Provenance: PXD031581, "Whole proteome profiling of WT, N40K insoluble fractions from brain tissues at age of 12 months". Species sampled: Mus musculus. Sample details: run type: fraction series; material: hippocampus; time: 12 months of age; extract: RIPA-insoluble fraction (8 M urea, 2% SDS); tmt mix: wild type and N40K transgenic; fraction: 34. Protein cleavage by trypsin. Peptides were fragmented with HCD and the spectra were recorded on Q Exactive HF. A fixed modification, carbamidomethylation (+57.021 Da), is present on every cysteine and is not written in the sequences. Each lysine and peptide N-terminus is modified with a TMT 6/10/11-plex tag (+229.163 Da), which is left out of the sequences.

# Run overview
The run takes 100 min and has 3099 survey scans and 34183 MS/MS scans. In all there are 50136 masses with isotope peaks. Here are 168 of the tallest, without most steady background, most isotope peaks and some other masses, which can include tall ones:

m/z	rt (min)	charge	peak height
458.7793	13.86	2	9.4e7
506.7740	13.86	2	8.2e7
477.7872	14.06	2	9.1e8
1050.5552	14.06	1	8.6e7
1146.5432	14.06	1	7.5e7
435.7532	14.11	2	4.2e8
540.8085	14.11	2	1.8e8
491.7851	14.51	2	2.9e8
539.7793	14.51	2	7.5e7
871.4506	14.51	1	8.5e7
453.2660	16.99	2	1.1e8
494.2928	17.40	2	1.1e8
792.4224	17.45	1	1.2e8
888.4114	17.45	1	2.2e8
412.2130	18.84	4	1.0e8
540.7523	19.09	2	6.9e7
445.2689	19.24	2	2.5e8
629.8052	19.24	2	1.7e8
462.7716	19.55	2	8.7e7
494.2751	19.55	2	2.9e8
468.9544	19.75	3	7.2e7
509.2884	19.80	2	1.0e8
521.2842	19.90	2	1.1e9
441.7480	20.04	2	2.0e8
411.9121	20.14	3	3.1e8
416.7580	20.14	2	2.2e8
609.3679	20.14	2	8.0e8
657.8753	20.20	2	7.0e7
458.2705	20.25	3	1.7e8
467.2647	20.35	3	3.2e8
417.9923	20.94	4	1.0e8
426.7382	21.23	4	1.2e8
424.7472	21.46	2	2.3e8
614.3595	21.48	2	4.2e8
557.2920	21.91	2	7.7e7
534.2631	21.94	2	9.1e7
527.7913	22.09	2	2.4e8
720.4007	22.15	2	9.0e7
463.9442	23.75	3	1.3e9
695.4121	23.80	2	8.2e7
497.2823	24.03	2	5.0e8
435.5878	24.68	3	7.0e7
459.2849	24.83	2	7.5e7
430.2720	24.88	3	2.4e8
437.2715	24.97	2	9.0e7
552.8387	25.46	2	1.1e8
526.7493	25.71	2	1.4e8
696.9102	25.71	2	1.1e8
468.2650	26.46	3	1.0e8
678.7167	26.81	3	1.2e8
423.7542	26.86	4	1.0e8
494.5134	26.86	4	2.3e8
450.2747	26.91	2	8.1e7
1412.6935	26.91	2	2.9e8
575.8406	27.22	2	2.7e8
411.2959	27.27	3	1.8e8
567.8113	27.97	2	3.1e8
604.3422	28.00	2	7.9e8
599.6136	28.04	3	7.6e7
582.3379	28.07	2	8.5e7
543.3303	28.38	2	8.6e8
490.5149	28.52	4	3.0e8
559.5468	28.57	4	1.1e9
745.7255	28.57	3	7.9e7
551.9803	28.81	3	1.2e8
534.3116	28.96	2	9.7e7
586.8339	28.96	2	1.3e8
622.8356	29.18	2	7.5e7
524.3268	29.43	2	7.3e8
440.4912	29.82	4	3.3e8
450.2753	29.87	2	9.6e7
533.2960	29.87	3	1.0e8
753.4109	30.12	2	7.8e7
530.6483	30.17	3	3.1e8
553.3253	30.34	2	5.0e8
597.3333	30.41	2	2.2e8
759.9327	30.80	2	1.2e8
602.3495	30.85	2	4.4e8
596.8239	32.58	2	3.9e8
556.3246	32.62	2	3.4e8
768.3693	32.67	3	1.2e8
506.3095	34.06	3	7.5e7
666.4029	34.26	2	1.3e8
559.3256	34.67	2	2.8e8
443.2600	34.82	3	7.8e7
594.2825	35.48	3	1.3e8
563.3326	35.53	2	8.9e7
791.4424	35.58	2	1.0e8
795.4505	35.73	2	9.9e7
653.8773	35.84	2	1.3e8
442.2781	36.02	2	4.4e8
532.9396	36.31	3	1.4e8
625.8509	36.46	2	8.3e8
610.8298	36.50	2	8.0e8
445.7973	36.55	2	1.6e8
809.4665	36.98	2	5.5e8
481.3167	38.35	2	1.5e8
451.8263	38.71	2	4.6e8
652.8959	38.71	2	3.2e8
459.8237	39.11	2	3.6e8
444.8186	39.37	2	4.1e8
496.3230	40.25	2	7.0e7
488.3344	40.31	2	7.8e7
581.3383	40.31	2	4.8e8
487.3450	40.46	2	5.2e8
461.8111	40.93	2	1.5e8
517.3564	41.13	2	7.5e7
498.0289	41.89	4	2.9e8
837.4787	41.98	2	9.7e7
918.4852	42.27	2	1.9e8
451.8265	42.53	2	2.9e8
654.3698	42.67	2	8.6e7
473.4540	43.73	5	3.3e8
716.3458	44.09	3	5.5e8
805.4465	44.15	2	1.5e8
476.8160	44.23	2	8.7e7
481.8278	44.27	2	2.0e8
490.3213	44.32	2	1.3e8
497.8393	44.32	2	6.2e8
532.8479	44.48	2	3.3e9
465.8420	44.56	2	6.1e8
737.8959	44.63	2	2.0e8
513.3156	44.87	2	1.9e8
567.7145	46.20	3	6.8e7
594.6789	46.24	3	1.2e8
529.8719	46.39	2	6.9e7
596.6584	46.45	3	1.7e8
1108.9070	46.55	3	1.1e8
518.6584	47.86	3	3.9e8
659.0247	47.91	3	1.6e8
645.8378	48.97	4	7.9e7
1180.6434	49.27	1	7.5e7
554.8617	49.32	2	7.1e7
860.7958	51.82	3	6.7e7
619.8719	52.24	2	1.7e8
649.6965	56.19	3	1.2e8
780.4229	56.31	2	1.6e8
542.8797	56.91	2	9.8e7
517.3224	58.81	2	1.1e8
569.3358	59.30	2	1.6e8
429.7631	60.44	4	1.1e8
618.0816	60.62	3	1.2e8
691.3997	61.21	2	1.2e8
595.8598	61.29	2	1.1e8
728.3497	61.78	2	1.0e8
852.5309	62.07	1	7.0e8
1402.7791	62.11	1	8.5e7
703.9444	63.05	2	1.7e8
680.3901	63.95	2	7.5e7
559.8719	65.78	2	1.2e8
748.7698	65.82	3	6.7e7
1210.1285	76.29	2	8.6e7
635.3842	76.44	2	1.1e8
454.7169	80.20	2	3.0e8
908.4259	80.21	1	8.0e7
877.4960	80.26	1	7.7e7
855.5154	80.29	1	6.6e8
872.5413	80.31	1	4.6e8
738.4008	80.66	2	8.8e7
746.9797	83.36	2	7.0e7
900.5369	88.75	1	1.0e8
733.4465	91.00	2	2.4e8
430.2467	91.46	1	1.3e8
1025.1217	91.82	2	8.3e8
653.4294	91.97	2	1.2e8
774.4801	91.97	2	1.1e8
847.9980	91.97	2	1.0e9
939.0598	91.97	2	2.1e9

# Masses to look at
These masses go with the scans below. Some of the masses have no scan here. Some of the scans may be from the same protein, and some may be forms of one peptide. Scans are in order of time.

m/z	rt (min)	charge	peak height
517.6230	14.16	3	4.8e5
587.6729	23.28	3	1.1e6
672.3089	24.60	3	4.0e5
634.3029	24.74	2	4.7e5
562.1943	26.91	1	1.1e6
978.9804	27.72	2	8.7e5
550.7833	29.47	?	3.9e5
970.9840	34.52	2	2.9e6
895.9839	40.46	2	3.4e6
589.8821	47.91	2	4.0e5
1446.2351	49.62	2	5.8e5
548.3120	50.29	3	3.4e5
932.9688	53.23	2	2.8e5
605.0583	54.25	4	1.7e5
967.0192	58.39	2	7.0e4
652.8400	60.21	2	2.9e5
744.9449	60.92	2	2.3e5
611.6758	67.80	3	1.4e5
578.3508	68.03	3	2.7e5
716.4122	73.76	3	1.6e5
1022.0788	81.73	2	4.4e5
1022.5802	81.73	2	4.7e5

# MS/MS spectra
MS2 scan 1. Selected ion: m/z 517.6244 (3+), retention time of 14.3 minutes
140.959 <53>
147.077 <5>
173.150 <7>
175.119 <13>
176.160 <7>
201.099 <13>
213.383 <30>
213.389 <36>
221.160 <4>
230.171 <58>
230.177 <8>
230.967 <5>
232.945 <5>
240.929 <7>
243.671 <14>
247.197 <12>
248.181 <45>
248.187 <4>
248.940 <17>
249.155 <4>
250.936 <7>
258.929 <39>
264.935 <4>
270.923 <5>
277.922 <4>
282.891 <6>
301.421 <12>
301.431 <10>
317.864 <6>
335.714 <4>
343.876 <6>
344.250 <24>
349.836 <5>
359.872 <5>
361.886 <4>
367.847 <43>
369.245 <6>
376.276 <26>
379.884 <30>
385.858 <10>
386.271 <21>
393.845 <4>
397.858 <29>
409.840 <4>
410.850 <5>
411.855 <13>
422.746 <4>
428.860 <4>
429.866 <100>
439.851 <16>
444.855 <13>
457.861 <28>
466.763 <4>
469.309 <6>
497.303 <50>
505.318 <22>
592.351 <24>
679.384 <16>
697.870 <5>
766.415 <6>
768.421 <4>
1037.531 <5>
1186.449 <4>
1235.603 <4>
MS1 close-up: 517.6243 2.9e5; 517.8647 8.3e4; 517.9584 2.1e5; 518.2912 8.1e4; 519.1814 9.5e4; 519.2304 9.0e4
Top candidate: RQPSSSSSEK
Confidence: very high, 98%
Source protein: Voltage-dependent N-type calcium channel subunit alpha-1B (Cacna1b, O55017)
Peak labels: 376.276 = y1+, 505.318 = y2+, 592.351 = y3+, 679.384 = y4+, 766.415 = y5+, 1037.531 = y8+, 386.271 = b1+, 497.303 = b2-NH3+, 249.155 = b2-NH3++, 768.421 = b5-NH3+, 230.171 = intact tag

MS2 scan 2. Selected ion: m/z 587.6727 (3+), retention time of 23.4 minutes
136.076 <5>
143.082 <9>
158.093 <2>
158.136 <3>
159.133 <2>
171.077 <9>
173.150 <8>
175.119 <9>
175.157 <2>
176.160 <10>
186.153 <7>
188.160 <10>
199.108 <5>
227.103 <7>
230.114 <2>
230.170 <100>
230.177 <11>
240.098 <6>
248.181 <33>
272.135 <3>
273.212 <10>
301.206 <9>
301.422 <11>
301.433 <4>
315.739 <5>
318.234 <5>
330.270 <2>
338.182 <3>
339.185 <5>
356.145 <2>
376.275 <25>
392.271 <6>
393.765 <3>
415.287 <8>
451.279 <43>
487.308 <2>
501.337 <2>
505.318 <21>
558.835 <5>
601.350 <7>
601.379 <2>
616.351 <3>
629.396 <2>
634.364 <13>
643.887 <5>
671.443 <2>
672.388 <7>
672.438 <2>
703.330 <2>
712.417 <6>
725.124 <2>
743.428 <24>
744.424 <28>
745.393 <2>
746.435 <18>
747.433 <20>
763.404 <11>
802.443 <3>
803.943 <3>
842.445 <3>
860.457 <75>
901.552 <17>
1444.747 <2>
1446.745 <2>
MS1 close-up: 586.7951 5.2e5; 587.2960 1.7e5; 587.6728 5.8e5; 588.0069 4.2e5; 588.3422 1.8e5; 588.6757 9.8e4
Top candidate: AKQDPEEEK
Confidence: very high, 99%
Source protein: receptor protein-tyrosine kinase (Q8C276)
Peak labels: 376.275 = y1+, 505.318 = y2+, 634.364 = y3+, 763.404 = y4+, 860.457 = y5+, 301.206 = b1+, 393.765 = b3++, 901.552 = b4+, 451.279 = b4++, 487.308 = y2-H2O+, 616.351 = y3-H2O+, 745.393 = y4-H2O+, 842.445 = y5-H2O+, 273.212 = a1+, 356.145 = internal PEE, 601.350 = internal KQD, 230.170 = intact tag

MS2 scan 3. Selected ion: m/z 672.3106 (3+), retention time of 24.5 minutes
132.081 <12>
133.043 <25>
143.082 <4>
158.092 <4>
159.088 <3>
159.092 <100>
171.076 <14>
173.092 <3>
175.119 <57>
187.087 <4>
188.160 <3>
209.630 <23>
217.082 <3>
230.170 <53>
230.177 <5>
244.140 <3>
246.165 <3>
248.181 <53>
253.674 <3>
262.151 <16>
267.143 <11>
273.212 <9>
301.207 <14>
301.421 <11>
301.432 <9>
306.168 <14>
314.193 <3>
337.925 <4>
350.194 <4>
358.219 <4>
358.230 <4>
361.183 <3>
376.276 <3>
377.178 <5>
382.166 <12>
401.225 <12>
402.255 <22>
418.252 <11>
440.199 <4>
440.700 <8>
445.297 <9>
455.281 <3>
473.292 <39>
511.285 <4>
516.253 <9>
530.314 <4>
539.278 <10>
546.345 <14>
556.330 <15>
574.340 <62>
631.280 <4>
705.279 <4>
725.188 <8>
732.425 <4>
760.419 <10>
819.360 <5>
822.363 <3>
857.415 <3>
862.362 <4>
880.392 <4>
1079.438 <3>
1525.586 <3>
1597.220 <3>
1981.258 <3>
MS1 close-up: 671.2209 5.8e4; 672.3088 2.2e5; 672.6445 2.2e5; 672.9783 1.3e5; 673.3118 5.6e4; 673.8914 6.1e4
Top candidate: ATATWCTDSGSDDSRR
Confidence: very high, 99%
Source protein: WD repeat and FYVE domain-containing protein 3 (Wdfy3, Q6VNB8)
Peak labels: 175.119 = y1+, 418.252 = y3+, 209.630 = y3++, 267.143 = y4++, 440.199 = y8++, 301.207 = b1+, 402.255 = b2+, 473.292 = b3+, 574.340 = b4+, 760.419 = b5+, 158.092 = y1-NH3+, 314.193 = y2-NH3+, 401.225 = y3-NH3+, 516.253 = y4-NH3+, 631.280 = y5-NH3+, 862.362 = y8-NH3+, 1525.586 = y13-NH3+, 455.281 = b3-H2O+, 556.330 = b4-H2O+, 273.212 = a1+, 445.297 = a3+, 546.345 = a4+, 732.425 = a5+, 173.092 = internal TA, 217.082 = internal TD, 244.140 = internal SR, 133.043 = Imm-C(cam), 159.092 = Imm-W, 230.170 = intact tag

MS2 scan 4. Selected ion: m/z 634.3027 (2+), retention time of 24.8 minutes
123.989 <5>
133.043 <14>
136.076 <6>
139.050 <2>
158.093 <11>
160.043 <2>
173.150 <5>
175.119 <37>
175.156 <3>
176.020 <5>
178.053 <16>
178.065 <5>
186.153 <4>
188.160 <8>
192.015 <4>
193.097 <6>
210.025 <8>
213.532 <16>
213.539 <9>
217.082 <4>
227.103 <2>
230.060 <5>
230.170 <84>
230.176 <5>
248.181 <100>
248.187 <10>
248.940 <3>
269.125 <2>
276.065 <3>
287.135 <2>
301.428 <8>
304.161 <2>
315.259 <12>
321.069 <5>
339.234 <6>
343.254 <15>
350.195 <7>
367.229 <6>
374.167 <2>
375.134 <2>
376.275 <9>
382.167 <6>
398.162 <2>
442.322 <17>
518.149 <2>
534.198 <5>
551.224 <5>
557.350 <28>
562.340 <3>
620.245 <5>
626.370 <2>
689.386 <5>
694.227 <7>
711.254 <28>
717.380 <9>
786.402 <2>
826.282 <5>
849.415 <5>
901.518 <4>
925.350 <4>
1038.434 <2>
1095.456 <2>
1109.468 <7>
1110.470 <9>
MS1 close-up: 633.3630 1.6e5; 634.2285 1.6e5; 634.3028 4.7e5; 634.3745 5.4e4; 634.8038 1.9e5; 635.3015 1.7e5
Top candidate: LVDCCSER
Confidence: very high, 99%
Source protein: MAP kinase-activating death domain protein (Madd, Q80U28)
Peak labels: 175.119 = y1+, 304.161 = y2+, 551.224 = y4+, 711.254 = y5+, 826.282 = y6+, 925.350 = y7+, 343.254 = b1+, 442.322 = b2+, 557.350 = b3+, 717.380 = b4+, 158.093 = y1-NH3+, 287.135 = y2-NH3+, 374.167 = y3-NH3+, 534.198 = y4-NH3+, 694.227 = y5-NH3+, 315.259 = a1+, 689.386 = a4+, 375.134 = internal VDC, 133.043 = Imm-C(cam), 230.170 = intact tag

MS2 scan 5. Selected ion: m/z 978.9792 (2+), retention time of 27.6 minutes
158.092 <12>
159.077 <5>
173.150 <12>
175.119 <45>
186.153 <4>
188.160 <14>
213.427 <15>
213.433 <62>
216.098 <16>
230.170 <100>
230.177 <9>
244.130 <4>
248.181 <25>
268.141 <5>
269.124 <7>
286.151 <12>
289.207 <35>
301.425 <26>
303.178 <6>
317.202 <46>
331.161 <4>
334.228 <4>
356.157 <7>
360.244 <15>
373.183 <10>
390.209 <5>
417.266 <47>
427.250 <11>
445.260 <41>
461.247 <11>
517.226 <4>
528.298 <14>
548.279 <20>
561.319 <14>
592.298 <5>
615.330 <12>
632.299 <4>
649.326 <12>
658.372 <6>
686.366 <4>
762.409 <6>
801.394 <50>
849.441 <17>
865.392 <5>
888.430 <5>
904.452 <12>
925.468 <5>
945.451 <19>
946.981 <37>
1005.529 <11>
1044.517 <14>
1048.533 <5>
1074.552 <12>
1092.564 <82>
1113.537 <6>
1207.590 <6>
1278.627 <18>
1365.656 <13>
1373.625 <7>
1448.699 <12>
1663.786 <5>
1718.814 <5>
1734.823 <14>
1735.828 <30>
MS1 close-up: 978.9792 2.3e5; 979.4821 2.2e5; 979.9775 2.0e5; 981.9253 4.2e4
Top candidate: SQM[Oxidation]SADSGVSLTSASQR
Confidence: very high, 99%
Source protein: MAP kinase-activating death domain protein (Madd, Q80U28)
Peak labels: 175.119 = y1+, 303.178 = y2+, 390.209 = y3+, 461.247 = y4+, 548.279 = y5+, 649.326 = y6+, 762.409 = y7+, 849.441 = y8+, 1005.529 = y10+, 1092.564 = y11+, 1207.590 = y12+, 1278.627 = y13+, 1365.656 = y14+, 317.202 = b1+, 445.260 = b2+, 592.298 = b3+, 865.392 = b6+, 158.092 = y1-NH3+, 286.151 = y2-NH3+, 373.183 = y3-NH3+, 632.299 = y6-NH3+, 1074.552 = y11-H2O+, 1448.699 = y15-CH4SO+, 427.250 = b2-H2O+, 528.298 = b3-CH4SO+, 615.330 = b4-CH4SO+, 686.366 = b5-CH4SO+, 801.394 = b6-CH4SO+, 888.430 = b7-CH4SO+, 945.451 = b8-CH4SO+, 1044.517 = b9-CH4SO+, 289.207 = a1+, 417.266 = a2+, 946.981 = parent-CH4SO++, 159.077 = internal SA, 216.098 = internal SQ, 244.130 = internal SGV, 331.161 = internal SGVS, 230.170 = intact tag

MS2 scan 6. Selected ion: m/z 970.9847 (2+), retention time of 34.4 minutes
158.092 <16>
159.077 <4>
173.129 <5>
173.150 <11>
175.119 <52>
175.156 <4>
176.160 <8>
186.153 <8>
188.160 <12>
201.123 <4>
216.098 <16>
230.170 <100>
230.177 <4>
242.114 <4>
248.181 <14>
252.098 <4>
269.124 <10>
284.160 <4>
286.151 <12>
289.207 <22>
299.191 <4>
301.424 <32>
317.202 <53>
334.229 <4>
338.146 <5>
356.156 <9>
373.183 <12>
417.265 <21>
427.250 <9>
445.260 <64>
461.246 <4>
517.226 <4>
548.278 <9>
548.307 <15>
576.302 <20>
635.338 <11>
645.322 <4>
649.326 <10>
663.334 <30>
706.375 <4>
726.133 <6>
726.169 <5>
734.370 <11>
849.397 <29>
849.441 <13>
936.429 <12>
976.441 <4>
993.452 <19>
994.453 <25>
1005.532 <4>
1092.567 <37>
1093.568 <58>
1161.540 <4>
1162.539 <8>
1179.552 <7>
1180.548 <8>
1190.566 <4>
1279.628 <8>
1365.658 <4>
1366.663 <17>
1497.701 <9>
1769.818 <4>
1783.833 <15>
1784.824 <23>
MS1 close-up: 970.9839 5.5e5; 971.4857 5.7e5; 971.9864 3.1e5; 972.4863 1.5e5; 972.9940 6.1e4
Compared with scan 5, the neutral mass is about 15.99 Da lighter. Recurring here: that scan's y1+, y4+, y5+, y6+, y8+, y10+, y11+ and y14+. Shifted by that mass: that scan's b3+ to 576.302, b6+ to 849.397.
Top candidate: SQMSADSGVSLTSASQR
Confidence: very high, 99%
Source protein: MAP kinase-activating death domain protein (Madd, Q80U28)
Peak labels: 175.119 = y1+, 461.246 = y4+, 548.278 = y5+, 649.326 = y6+, 849.441 = y8+, 1005.532 = y10+, 1092.567 = y11+, 1365.658 = y14+, 317.202 = b1+, 445.260 = b2+, 576.302 = b3+, 663.334 = b4+, 734.370 = b5+, 849.397 = b6+, 936.429 = b7+, 993.452 = b8+, 1179.552 = b10+, 158.092 = y1-NH3+, 286.151 = y2-NH3+, 373.183 = y3-NH3+, 1190.566 = y12-NH3+, 427.250 = b2-H2O+, 645.322 = b4-H2O+, 1161.540 = b10-H2O+, 289.207 = a1+, 417.265 = a2+, 548.307 = a3+, 635.338 = a4+, 706.375 = a5+, 159.077 = internal SA, 173.129 = internal SL-CO, 201.123 = internal SL, 216.098 = internal SQ, 230.170 = intact tag, 1180.548 = b10+ isotope

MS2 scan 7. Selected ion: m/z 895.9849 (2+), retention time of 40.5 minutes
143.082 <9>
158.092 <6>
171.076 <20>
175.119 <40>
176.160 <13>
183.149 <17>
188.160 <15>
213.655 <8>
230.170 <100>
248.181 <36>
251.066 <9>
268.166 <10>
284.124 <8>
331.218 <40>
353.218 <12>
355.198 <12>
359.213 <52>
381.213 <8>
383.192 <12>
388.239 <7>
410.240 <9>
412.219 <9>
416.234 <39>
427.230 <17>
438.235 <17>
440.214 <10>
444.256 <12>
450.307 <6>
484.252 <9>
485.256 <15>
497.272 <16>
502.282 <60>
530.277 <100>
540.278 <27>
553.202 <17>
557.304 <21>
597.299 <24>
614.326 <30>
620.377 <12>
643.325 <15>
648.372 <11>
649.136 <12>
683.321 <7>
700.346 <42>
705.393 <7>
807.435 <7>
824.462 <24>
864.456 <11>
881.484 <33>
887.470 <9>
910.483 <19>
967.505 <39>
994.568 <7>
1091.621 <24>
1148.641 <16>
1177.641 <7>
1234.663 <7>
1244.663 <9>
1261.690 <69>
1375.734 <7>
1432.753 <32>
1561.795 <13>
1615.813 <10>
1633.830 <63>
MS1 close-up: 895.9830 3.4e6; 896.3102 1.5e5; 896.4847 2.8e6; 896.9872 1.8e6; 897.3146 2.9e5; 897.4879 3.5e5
Top candidate: EGNP[Oxidation]GPLGPIGP[Oxidation]P[Oxidation]GVR
Confidence: moderate, 75%
Source protein: Collagen alpha-2(V) chain (Col5a2, Q3U962), if the peptide is right
Peak labels: 175.119 = y1+, 444.256 = y4+, 557.304 = y5+, 614.326 = y6+, 824.462 = y8+, 881.484 = y9+, 994.568 = y10+, 1091.621 = y11+, 1148.641 = y12+, 1261.690 = y13+, 1375.734 = y14+, 1432.753 = y15+, 359.213 = b1+, 416.234 = b2+, 530.277 = b3+, 643.325 = b4+, 700.346 = b5+, 910.483 = b7+, 967.505 = b8+, 1177.641 = b10+, 1234.663 = b11+, 158.092 = y1-NH3+, 427.230 = y4-NH3+, 540.278 = y5-NH3+, 597.299 = y6-NH3+, 807.435 = y8-NH3+, 864.456 = y9-NH3+, 1244.663 = y13-NH3+, 683.321 = b5-NH3+, 331.218 = a1+, 388.239 = a2+, 502.282 = a3+, 887.470 = parent-NH3++, 143.082 = internal P[Oxidation]G-CO, 171.076 = internal P[Oxidation]G, 268.166 = internal GPL, 284.124 = internal GP[Oxidation]P[Oxidation], 381.213 = internal P[Oxidation]GPL, 383.192 = internal P[Oxidation]P[Oxidation]GV, 438.235 = internal P[Oxidation]GPLG, 230.170 = intact tag

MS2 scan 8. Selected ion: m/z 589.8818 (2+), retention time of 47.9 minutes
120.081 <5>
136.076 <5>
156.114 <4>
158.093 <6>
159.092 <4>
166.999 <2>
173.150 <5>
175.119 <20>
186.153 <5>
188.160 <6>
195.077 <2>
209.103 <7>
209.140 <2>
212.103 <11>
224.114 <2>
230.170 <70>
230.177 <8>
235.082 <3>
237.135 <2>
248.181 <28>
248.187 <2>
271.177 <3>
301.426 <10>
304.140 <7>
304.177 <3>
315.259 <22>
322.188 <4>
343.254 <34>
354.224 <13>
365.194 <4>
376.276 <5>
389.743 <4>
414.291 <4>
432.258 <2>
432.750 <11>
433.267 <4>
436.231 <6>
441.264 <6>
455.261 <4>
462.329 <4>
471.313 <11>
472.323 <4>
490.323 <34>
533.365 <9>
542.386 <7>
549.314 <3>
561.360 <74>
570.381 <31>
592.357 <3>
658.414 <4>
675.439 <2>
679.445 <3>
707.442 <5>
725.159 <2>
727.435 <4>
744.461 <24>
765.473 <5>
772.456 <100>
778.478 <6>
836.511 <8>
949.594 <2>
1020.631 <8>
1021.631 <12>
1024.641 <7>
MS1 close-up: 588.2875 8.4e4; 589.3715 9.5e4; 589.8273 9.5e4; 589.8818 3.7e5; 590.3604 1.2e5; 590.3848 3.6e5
Top candidate: LAGVHALLR
Confidence: very high, 99%
Source protein: Vacuolar protein sorting-associated protein 51 homolog (Vps51, Q3UVL4)
Peak labels: 175.119 = y1+, 472.323 = y4+, 765.473 = y7+, 836.511 = y8+, 343.254 = b1+, 414.291 = b2+, 471.313 = b3+, 570.381 = b4+, 707.442 = b5+, 354.224 = b5++, 778.478 = b6+, 389.743 = b6++, 158.093 = y1-NH3+, 271.177 = y2-NH3+, 592.357 = y5-NH3+, 315.259 = a1+, 542.386 = a4+, 679.445 = a5+, 322.188 = internal HAL, 365.194 = internal AGVH, 230.170 = intact tag

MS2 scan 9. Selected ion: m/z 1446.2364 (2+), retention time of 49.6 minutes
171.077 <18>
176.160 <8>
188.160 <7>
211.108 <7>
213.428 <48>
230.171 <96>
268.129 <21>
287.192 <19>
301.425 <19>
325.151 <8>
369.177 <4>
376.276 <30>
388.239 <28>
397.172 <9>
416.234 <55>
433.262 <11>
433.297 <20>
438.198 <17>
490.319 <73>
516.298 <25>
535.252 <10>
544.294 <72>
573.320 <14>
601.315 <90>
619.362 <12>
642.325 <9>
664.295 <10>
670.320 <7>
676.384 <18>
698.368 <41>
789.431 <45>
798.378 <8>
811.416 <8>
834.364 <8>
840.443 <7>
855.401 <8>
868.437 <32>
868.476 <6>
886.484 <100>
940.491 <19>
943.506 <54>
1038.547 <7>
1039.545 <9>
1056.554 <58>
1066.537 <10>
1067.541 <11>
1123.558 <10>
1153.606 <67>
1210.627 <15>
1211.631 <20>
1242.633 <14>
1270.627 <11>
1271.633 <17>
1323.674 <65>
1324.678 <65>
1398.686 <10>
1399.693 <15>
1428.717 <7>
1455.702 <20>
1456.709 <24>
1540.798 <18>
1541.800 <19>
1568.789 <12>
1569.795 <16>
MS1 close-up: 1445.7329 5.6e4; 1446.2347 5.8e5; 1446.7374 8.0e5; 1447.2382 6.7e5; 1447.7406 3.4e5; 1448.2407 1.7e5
Top candidate: GEQGPP[Oxidation]GPTGFQGLP[Oxidation]GPP[Oxidation]GPP[Oxidation]GEGGK
Confidence: moderate, 75%
Source protein: Collagen alpha-2(V) chain (Col5a2, Q3U962), if the peptide is right
Peak labels: 376.276 = y1+, 433.297 = y2+, 490.319 = y3+, 619.362 = y4+, 676.384 = y5+, 789.431 = y6+, 886.484 = y7+, 943.506 = y8+, 1056.554 = y9+, 1153.606 = y10+, 1210.627 = y11+, 1323.674 = y12+, 287.192 = b1+, 416.234 = b2+, 544.294 = b3+, 601.315 = b4+, 698.368 = b5+, 811.416 = b6+, 868.437 = b7+, 1066.537 = b9+, 1123.558 = b10+, 1270.627 = b11+, 1398.686 = b12+, 1455.702 = b13+, 1568.789 = b14+, 868.476 = y7-H2O+, 1038.547 = y9-H2O+, 388.239 = a2+, 516.298 = a3+, 573.320 = a4+, 840.443 = a7+, 1242.633 = a11+, 1540.798 = a14+, 171.077 = internal P[Oxidation]G, 211.108 = internal PP[Oxidation], 268.129 = internal GPP[Oxidation], 325.151 = internal GPP[Oxidation]G, 369.177 = internal P[Oxidation]GPT, 397.172 = internal PP[Oxidation]GE, 438.198 = internal P[Oxidation]GPP[Oxidation]G, 535.252 = internal P[Oxidation]GPP[Oxidation]GP, 230.171 = intact tag, 1039.545 = y9-H2O+ isotope, 1067.541 = b9+ isotope, 1211.631 = y11+ isotope, 1324.678 = y12+ isotope, 1399.693 = b12+ isotope, 1456.709 = b13+ isotope, 1541.800 = a14+ isotope, 1569.795 = b14+ isotope

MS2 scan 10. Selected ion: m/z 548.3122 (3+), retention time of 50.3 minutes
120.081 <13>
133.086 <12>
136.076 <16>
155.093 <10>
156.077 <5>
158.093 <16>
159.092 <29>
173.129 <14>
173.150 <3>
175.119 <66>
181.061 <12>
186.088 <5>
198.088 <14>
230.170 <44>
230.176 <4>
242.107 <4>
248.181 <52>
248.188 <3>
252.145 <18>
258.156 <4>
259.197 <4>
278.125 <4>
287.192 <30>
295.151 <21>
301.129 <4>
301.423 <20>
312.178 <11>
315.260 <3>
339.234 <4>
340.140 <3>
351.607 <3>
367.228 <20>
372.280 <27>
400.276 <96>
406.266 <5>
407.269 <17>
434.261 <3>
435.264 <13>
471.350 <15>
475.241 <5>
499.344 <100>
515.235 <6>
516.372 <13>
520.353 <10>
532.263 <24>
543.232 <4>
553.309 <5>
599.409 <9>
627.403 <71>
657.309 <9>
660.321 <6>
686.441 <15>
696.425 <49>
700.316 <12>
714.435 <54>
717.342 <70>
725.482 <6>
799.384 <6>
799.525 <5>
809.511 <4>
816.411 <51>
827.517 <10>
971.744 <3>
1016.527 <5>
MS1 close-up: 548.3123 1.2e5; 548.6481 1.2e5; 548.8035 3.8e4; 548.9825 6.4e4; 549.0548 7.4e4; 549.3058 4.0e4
Top candidate: GIVQSIVGQGYHR
Confidence: very high, 99%
Source protein: CCR4-NOT transcription complex subunit 10 (Cnot10, Q8BH15)
Peak labels: 175.119 = y1+, 312.178 = y2+, 475.241 = y3+, 532.263 = y4+, 660.321 = y5+, 717.342 = y6+, 816.411 = y7+, 1016.527 = y9+, 287.192 = b1+, 400.276 = b2+, 499.344 = b3+, 627.403 = b4+, 714.435 = b5+, 827.517 = b6+, 158.093 = y1-NH3+, 295.151 = y2-NH3+, 515.235 = y4-NH3+, 700.316 = y6-NH3+, 799.384 = y7-NH3+, 696.425 = b5-H2O+, 809.511 = b6-H2O+, 259.197 = a1+, 372.280 = a2+, 471.350 = a3+, 599.409 = a4+, 686.441 = a5+, 799.525 = a6+, 186.088 = internal GQ, 301.129 = internal YH, 136.076 = Imm-Y, 230.170 = intact tag

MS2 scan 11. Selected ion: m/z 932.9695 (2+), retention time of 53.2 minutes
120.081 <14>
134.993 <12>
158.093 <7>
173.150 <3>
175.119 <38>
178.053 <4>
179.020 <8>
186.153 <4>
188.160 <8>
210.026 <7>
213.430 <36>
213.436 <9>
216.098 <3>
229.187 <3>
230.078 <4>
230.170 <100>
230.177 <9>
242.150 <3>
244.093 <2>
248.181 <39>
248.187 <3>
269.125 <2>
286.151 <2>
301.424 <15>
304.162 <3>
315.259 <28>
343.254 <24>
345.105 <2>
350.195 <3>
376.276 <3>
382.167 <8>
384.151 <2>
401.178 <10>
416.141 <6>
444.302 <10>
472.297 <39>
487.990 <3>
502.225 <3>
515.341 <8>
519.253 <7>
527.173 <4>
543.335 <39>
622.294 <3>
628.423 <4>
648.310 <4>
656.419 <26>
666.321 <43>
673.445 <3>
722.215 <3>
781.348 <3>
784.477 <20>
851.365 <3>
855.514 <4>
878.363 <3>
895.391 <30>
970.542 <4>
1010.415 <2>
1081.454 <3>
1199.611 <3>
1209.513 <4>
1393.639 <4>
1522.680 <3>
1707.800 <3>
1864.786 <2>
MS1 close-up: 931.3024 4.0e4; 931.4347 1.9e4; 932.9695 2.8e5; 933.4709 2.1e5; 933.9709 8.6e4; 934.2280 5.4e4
Top candidate: IEALQADNDFTNER
Confidence: very high, 99%
Source protein: Sarcolemmal membrane-associated protein (Slmap, Q3URD3)
Peak labels: 175.119 = y1+, 304.162 = y2+, 519.253 = y4+, 666.321 = y5+, 781.348 = y6+, 895.391 = y7+, 1010.415 = y8+, 1081.454 = y9+, 1209.513 = y10+, 1393.639 = y12+, 1522.680 = y13+, 343.254 = b1+, 472.297 = b2+, 543.335 = b3+, 656.419 = b4+, 784.477 = b5+, 855.514 = b6+, 970.542 = b7+, 1199.611 = b9+, 158.093 = y1-NH3+, 286.151 = y2-H2O+, 401.178 = y3-NH3+, 502.225 = y4-NH3+, 648.310 = y5-H2O+, 878.363 = y7-NH3+, 315.259 = a1+, 444.302 = a2+, 515.341 = a3+, 628.423 = a4+, 216.098 = internal TN, 230.078 = internal DN, 242.150 = internal LQ, 244.093 = internal NE, 345.105 = internal DND, 416.141 = internal ADND, 120.081 = Imm-F, 230.170 = intact tag

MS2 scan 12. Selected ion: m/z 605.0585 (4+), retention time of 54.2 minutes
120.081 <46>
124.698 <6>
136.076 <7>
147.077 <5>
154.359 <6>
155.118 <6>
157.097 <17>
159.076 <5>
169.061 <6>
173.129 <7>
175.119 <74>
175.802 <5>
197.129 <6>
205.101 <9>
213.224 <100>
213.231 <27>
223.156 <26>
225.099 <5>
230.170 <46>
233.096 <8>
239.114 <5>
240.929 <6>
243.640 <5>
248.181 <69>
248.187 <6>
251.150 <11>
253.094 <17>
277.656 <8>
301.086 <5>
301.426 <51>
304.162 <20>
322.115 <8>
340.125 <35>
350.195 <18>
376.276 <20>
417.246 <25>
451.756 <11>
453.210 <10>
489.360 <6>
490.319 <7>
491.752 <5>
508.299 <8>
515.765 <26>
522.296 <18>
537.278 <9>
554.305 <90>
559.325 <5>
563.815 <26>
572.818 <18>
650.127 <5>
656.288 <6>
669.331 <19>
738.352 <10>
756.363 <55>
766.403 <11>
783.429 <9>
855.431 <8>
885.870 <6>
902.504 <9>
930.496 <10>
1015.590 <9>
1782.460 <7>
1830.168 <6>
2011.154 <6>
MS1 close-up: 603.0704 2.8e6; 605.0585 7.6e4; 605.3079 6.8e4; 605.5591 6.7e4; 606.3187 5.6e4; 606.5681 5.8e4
Top candidate: REGPNFITMEGTVSDHIER
Confidence: very high, 99%
Source protein: Phosphorylase b kinase regulatory subunit beta (Phkb, Q7TSH2)
Peak labels: 175.119 = y1+, 304.162 = y2+, 417.246 = y3+, 554.305 = y4+, 277.656 = y4++, 669.331 = y5+, 756.363 = y6+, 855.431 = y7+, 783.429 = b5+, 930.496 = b6+, 522.296 = b7++, 572.818 = b8++, 537.278 = y4-NH3+, 738.352 = y6-H2O+, 766.403 = b5-NH3+, 563.815 = b8-H2O++, 902.504 = a6+, 322.115 = internal SDH-H2O, 340.125 = internal SDH, 453.210 = internal SDHI, 120.081 = Imm-F, 230.170 = intact tag

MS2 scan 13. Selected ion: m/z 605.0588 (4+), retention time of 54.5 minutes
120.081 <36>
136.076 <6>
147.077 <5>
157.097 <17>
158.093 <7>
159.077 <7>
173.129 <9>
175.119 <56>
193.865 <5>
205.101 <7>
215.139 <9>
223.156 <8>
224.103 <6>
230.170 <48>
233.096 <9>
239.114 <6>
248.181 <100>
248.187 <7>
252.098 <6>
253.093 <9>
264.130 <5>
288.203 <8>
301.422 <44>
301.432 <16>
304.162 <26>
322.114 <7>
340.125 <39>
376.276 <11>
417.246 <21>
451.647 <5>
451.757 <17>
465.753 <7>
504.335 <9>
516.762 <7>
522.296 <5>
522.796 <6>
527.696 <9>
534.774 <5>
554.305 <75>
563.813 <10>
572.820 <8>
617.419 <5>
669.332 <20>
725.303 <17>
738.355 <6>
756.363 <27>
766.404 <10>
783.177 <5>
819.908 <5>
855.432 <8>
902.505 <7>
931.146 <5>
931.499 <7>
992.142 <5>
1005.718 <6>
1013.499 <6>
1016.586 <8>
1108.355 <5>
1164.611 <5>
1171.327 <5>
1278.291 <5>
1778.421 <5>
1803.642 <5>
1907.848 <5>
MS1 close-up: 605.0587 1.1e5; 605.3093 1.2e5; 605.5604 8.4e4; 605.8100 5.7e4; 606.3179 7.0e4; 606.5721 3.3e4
Same precursor as scan 12 and at about the same time. Recurring here: that scan's b8++, y1+, y2+, y3+, y4+, y5+, y6+ and y7+.
Top candidate: REGPNFITMEGTVSDHIER
Confidence: very high, 99%
Source protein: Phosphorylase b kinase regulatory subunit beta (Phkb, Q7TSH2)
Peak labels: 175.119 = y1+, 304.162 = y2+, 417.246 = y3+, 554.305 = y4+, 669.332 = y5+, 756.363 = y6+, 855.432 = y7+, 1013.499 = y9+, 465.753 = b6++, 522.296 = b7++, 572.820 = b8++, 158.093 = y1-NH3+, 738.355 = y6-H2O+, 766.404 = b5-NH3+, 563.813 = b8-H2O++, 322.114 = internal SDH-H2O, 340.125 = internal SDH, 120.081 = Imm-F, 230.170 = intact tag, 522.796 = b7++ isotope

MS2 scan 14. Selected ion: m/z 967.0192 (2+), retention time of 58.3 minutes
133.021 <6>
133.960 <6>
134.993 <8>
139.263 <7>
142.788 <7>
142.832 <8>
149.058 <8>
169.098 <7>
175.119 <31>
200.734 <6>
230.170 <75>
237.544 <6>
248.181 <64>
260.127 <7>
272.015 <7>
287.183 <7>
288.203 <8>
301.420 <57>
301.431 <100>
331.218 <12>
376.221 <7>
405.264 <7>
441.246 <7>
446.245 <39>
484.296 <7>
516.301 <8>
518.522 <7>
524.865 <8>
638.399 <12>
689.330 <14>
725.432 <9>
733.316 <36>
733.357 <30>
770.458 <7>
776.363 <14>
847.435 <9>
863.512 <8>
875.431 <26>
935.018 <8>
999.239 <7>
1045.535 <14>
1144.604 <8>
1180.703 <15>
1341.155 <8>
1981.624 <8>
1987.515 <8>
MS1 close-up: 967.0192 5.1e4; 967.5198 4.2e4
Top candidate: TDQDSVIGVSPAVM[Oxidation]IR
Confidence: very high, 99%
Source protein: MAP kinase-activating death domain protein (Madd, Q80U28)
Peak labels: 175.119 = y1+, 288.203 = y2+, 331.218 = b1+, 446.245 = b2+, 689.330 = b4+, 776.363 = b5+, 875.431 = b6+, 1045.535 = b8+, 1144.604 = b9+, 638.399 = y6-CH4SO+, 725.432 = y7-CH4SO+, 1180.703 = y12-CH4SO+, 847.435 = a6+, 935.018 = parent-CH4SO++, 230.170 = intact tag

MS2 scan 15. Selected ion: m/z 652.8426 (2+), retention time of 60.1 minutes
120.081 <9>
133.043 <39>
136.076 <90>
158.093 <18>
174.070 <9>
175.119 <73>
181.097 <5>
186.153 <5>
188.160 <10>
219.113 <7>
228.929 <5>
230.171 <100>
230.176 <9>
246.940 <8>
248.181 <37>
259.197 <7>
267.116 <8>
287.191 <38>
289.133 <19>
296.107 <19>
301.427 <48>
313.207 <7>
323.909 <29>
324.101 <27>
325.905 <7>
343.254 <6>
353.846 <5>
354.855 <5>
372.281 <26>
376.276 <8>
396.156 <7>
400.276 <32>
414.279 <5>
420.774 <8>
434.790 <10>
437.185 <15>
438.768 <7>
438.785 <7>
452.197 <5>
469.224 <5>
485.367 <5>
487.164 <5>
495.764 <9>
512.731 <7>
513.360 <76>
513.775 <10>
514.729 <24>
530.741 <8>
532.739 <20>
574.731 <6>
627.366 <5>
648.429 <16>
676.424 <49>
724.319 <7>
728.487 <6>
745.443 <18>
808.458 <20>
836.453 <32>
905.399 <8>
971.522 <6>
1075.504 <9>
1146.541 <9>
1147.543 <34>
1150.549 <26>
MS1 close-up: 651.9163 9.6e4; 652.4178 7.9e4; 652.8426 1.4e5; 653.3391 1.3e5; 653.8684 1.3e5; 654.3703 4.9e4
Top candidate: GILYCYMR
Confidence: very high, 98%
Source protein: Phosphorylase b kinase regulatory subunit beta (Phkb, Q7TSH2)
Peak labels: 175.119 = y1+, 469.224 = y3+, 905.399 = y6+, 287.191 = b1+, 400.276 = b2+, 513.360 = b3+, 676.424 = b4+, 836.453 = b5+, 158.093 = y1-NH3+, 289.133 = y2-NH3+, 452.197 = y3-NH3+, 259.197 = a1+, 372.281 = a2+, 485.367 = a3+, 648.429 = a4+, 808.458 = a5+, 296.107 = internal YC-CO, 324.101 = internal YC, 437.185 = internal LYC, 487.164 = internal YCY, 133.043 = Imm-C(cam), 136.076 = Imm-Y, 230.171 = intact tag

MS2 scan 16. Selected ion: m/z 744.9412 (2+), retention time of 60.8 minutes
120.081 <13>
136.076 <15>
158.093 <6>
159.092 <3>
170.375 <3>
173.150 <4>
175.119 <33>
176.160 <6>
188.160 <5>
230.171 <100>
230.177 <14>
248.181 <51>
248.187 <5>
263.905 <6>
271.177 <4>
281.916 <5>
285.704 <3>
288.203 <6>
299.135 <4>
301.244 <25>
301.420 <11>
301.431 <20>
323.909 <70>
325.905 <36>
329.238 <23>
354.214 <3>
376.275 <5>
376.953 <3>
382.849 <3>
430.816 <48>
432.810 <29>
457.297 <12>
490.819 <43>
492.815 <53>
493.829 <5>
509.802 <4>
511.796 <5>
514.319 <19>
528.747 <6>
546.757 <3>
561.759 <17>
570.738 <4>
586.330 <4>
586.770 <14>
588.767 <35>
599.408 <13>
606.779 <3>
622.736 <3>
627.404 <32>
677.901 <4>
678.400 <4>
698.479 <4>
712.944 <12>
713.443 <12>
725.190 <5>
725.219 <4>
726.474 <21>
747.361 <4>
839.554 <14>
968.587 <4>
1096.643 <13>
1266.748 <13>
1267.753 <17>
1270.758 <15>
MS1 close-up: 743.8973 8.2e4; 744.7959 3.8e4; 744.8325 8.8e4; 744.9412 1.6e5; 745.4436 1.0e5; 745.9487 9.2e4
Top candidate: VQGLVISQM[Oxidation]LR
Confidence: very high, 99%
Source protein: Vacuolar protein sorting-associated protein 51 homolog (Vps51, Q3UVL4)
Peak labels: 175.119 = y1+, 288.203 = y2+, 329.238 = b1+, 457.297 = b2+, 514.319 = b3+, 627.404 = b4+, 726.474 = b5+, 839.554 = b6+, 158.093 = y1-NH3+, 271.177 = y2-NH3+, 586.330 = y5-CH4SO+, 968.587 = y9-CH4SO+, 1096.643 = y10-CH4SO+, 301.244 = a1+, 599.408 = a4+, 698.479 = a5+, 712.944 = parent-CH4SO++, 230.171 = intact tag, 713.443 = parent-CH4SO++ isotope

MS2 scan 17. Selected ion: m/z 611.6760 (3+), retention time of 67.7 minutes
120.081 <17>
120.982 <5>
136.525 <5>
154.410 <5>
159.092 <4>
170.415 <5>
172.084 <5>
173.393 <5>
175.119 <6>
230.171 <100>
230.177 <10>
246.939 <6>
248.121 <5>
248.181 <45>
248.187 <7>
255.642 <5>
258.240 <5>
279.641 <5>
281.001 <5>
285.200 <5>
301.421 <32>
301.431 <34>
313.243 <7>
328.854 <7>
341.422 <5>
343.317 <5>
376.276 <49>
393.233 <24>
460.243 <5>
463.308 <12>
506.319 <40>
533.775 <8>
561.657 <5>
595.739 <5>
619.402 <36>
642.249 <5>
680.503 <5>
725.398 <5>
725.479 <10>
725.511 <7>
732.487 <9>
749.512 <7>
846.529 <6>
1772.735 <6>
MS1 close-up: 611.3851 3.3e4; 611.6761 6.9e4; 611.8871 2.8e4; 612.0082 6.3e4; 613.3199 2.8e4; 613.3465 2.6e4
Top candidate: no confident match

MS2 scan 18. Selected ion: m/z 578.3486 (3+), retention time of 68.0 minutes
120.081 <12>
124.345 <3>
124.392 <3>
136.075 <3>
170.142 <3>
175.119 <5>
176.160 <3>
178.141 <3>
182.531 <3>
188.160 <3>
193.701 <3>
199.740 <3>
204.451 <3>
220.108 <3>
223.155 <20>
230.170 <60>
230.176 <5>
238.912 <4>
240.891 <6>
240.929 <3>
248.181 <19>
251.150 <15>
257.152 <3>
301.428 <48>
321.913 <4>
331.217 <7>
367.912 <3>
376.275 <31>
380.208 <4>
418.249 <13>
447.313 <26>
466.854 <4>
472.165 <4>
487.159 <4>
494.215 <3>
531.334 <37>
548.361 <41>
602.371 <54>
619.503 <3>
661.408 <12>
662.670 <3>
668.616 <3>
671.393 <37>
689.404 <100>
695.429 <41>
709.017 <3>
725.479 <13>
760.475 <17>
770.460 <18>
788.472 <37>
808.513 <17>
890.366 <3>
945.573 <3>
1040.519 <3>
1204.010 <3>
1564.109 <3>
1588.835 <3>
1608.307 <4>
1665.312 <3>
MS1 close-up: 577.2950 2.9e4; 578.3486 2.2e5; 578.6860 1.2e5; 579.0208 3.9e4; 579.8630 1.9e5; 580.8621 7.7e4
Top candidate: TSLASVHLFTAK
Confidence: high, 90%
Source protein: Vacuolar protein sorting-associated protein 51 homolog (Vps51, Q3UVL4)
Peak labels: 376.275 = y1+, 447.313 = y2+, 548.361 = y3+, 695.429 = y4+, 808.513 = y5+, 945.573 = y6+, 331.217 = b1+, 418.249 = b2+, 531.334 = b3+, 602.371 = b4+, 689.404 = b5+, 788.472 = b6+, 671.393 = b5-H2O+, 770.460 = b6-H2O+, 661.408 = a5+, 760.475 = a6+, 223.155 = internal HL-CO, 251.150 = internal HL, 120.081 = Imm-F, 230.170 = intact tag

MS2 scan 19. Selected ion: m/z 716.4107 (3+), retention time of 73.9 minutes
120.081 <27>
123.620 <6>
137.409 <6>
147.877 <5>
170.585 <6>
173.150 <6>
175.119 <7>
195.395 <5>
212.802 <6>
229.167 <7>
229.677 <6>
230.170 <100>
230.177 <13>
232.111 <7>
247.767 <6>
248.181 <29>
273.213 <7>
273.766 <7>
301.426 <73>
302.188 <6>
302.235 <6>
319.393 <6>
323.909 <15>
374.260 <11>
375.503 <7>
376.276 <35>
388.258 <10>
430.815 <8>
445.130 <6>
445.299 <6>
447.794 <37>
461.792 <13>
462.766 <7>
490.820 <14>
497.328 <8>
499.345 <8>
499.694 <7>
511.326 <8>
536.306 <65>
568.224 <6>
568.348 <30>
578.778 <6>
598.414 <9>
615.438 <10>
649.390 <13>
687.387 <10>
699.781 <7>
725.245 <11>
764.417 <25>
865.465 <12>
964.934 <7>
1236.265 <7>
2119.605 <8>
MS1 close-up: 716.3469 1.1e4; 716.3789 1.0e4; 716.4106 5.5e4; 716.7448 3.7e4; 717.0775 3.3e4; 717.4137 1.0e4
Top candidate: KTSFVNFTDICK
Confidence: very high, 99%
Source protein: Eukaryotic translation initiation factor 2 subunit 2 (Eif2s2, Q99L45)
Peak labels: 376.276 = y1+, 536.306 = y2+, 649.390 = y3+, 764.417 = y4+, 865.465 = y5+, 388.258 = b3++, 461.792 = b4++, 511.326 = b5++, 568.348 = b6++, 120.081 = Imm-F, 230.170 = intact tag

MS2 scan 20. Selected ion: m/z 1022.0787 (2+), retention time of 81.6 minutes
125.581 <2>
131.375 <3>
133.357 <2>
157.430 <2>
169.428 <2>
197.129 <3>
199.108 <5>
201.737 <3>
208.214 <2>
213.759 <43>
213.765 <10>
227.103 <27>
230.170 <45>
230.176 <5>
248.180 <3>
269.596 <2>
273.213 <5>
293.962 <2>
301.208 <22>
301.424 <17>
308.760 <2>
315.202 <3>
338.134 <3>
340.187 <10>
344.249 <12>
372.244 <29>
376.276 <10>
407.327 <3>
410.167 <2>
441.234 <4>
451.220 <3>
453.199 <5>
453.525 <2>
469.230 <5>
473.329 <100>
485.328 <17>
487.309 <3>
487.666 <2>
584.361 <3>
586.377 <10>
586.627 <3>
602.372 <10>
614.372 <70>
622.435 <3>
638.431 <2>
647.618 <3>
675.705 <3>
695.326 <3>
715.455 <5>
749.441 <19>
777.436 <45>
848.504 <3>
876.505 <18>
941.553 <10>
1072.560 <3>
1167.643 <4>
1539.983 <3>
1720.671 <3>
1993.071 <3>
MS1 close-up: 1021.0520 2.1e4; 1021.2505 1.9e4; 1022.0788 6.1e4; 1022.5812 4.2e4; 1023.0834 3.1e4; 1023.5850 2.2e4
Top candidate: AALEYVPEPELEPK
Confidence: very high, 99%
Source protein: Kinase non-catalytic C-lobe domain-containing protein 1 (Kndc1, Q0KK55)
Peak labels: 376.276 = y1+, 473.329 = y2+, 602.372 = y3+, 715.455 = y4+, 941.553 = y6+, 1167.643 = y8+, 301.208 = b1+, 372.244 = b2+, 485.328 = b3+, 614.372 = b4+, 777.436 = b5+, 876.505 = b6+, 584.361 = y3-H2O+, 273.213 = a1+, 344.249 = a2+, 586.377 = a4+, 749.441 = a5+, 848.504 = a6+, 197.129 = internal VP, 199.108 = internal PE-CO, 227.103 = internal PE, 340.187 = internal PEL, 453.199 = internal PEPE, 469.230 = internal EPEL, 695.326 = internal PEPELE, 230.170 = intact tag

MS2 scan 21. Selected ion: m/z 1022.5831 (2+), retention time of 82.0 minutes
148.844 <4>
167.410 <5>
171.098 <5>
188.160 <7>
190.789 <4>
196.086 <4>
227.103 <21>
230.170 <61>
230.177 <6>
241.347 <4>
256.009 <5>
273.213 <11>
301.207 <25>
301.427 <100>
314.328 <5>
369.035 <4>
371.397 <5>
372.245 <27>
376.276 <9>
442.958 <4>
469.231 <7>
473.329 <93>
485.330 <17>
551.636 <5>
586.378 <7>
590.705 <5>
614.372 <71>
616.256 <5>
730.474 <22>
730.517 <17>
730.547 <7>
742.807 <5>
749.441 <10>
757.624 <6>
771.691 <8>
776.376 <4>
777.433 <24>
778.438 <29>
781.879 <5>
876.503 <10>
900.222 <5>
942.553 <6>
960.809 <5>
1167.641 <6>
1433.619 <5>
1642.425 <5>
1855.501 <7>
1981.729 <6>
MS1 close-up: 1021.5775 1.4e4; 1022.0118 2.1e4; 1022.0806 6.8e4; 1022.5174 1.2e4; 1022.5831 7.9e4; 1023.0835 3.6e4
Top candidate: AALEYVPEPELEPK selected as M+1
Confidence: very high, 99%
Source protein: Kinase non-catalytic C-lobe domain-containing protein 1 (Kndc1, Q0KK55)
Peak labels: 376.276 = y1+, 473.329 = y2+, 1167.641 = y8+, 301.207 = b1+, 372.245 = b2+, 485.330 = b3+, 614.372 = b4+, 777.433 = b5+, 876.503 = b6+, 273.213 = a1+, 586.378 = a4+, 749.441 = a5+, 227.103 = internal PE, 469.231 = internal EPEL, 230.170 = intact tag, 778.438 = b5+ isotope

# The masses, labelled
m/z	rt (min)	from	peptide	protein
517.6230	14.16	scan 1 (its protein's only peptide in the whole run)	RQPSSSSSEK	Cacna1b (rests on one peptide)
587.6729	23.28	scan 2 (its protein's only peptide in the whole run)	AKQDPEEEK	receptor protein-tyrosine kinase (Q8C276) (rests on one peptide)
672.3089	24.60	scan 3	ATATWCTDSGSDDSRR	Wdfy3
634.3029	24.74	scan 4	LVDCCSER	Madd
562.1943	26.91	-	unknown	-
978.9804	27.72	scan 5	SQM[Oxidation]SADSGVSLTSASQR	Madd
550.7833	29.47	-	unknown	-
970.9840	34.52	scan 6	SQMSADSGVSLTSASQR	Madd
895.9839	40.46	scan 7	EGNP[Oxidation]GPLGPIGP[Oxidation]P[Oxidation]GVR (uncertain)	Col5a2, if the peptide is right
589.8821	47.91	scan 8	LAGVHALLR	Vps51
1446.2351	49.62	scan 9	GEQGPP[Oxidation]GPTGFQGLP[Oxidation]GPP[Oxidation]GPP[Oxidation]GEGGK (uncertain)	Col5a2, if the peptide is right
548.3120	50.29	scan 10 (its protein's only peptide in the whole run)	GIVQSIVGQGYHR	Cnot10 (rests on one peptide)
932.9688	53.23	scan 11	IEALQADNDFTNER	Slmap
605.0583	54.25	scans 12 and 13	REGPNFITMEGTVSDHIER	Phkb
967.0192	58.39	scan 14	TDQDSVIGVSPAVM[Oxidation]IR	Madd
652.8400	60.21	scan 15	GILYCYMR	Phkb
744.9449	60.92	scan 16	VQGLVISQM[Oxidation]LR	Vps51
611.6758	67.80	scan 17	unknown	-
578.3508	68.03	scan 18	TSLASVHLFTAK	Vps51
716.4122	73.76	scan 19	KTSFVNFTDICK	Eif2s2
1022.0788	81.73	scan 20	AALEYVPEPELEPK	Kndc1
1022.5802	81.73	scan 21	AALEYVPEPELEPK selected as M+1	Kndc1

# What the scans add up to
- Scans 4, 5, 6 and 14: 3 peptides of MAP kinase-activating death domain protein (Madd, Q80U28). These scans cover residues 198-205 and 1156-1188 of its 1577 residues.
- Scans 8, 16 and 18: 3 peptides of Vacuolar protein sorting-associated protein 51 homolog (Vps51, Q3UVL4). These scans cover residues 167-175, 459-470 and 582-592 of its 782 residues.
- Scans 12, 13 and 15: 2 peptides of Phosphorylase b kinase regulatory subunit beta (Phkb, Q7TSH2). These scans cover residues 116-123 and 742-760 of its 1085 residues.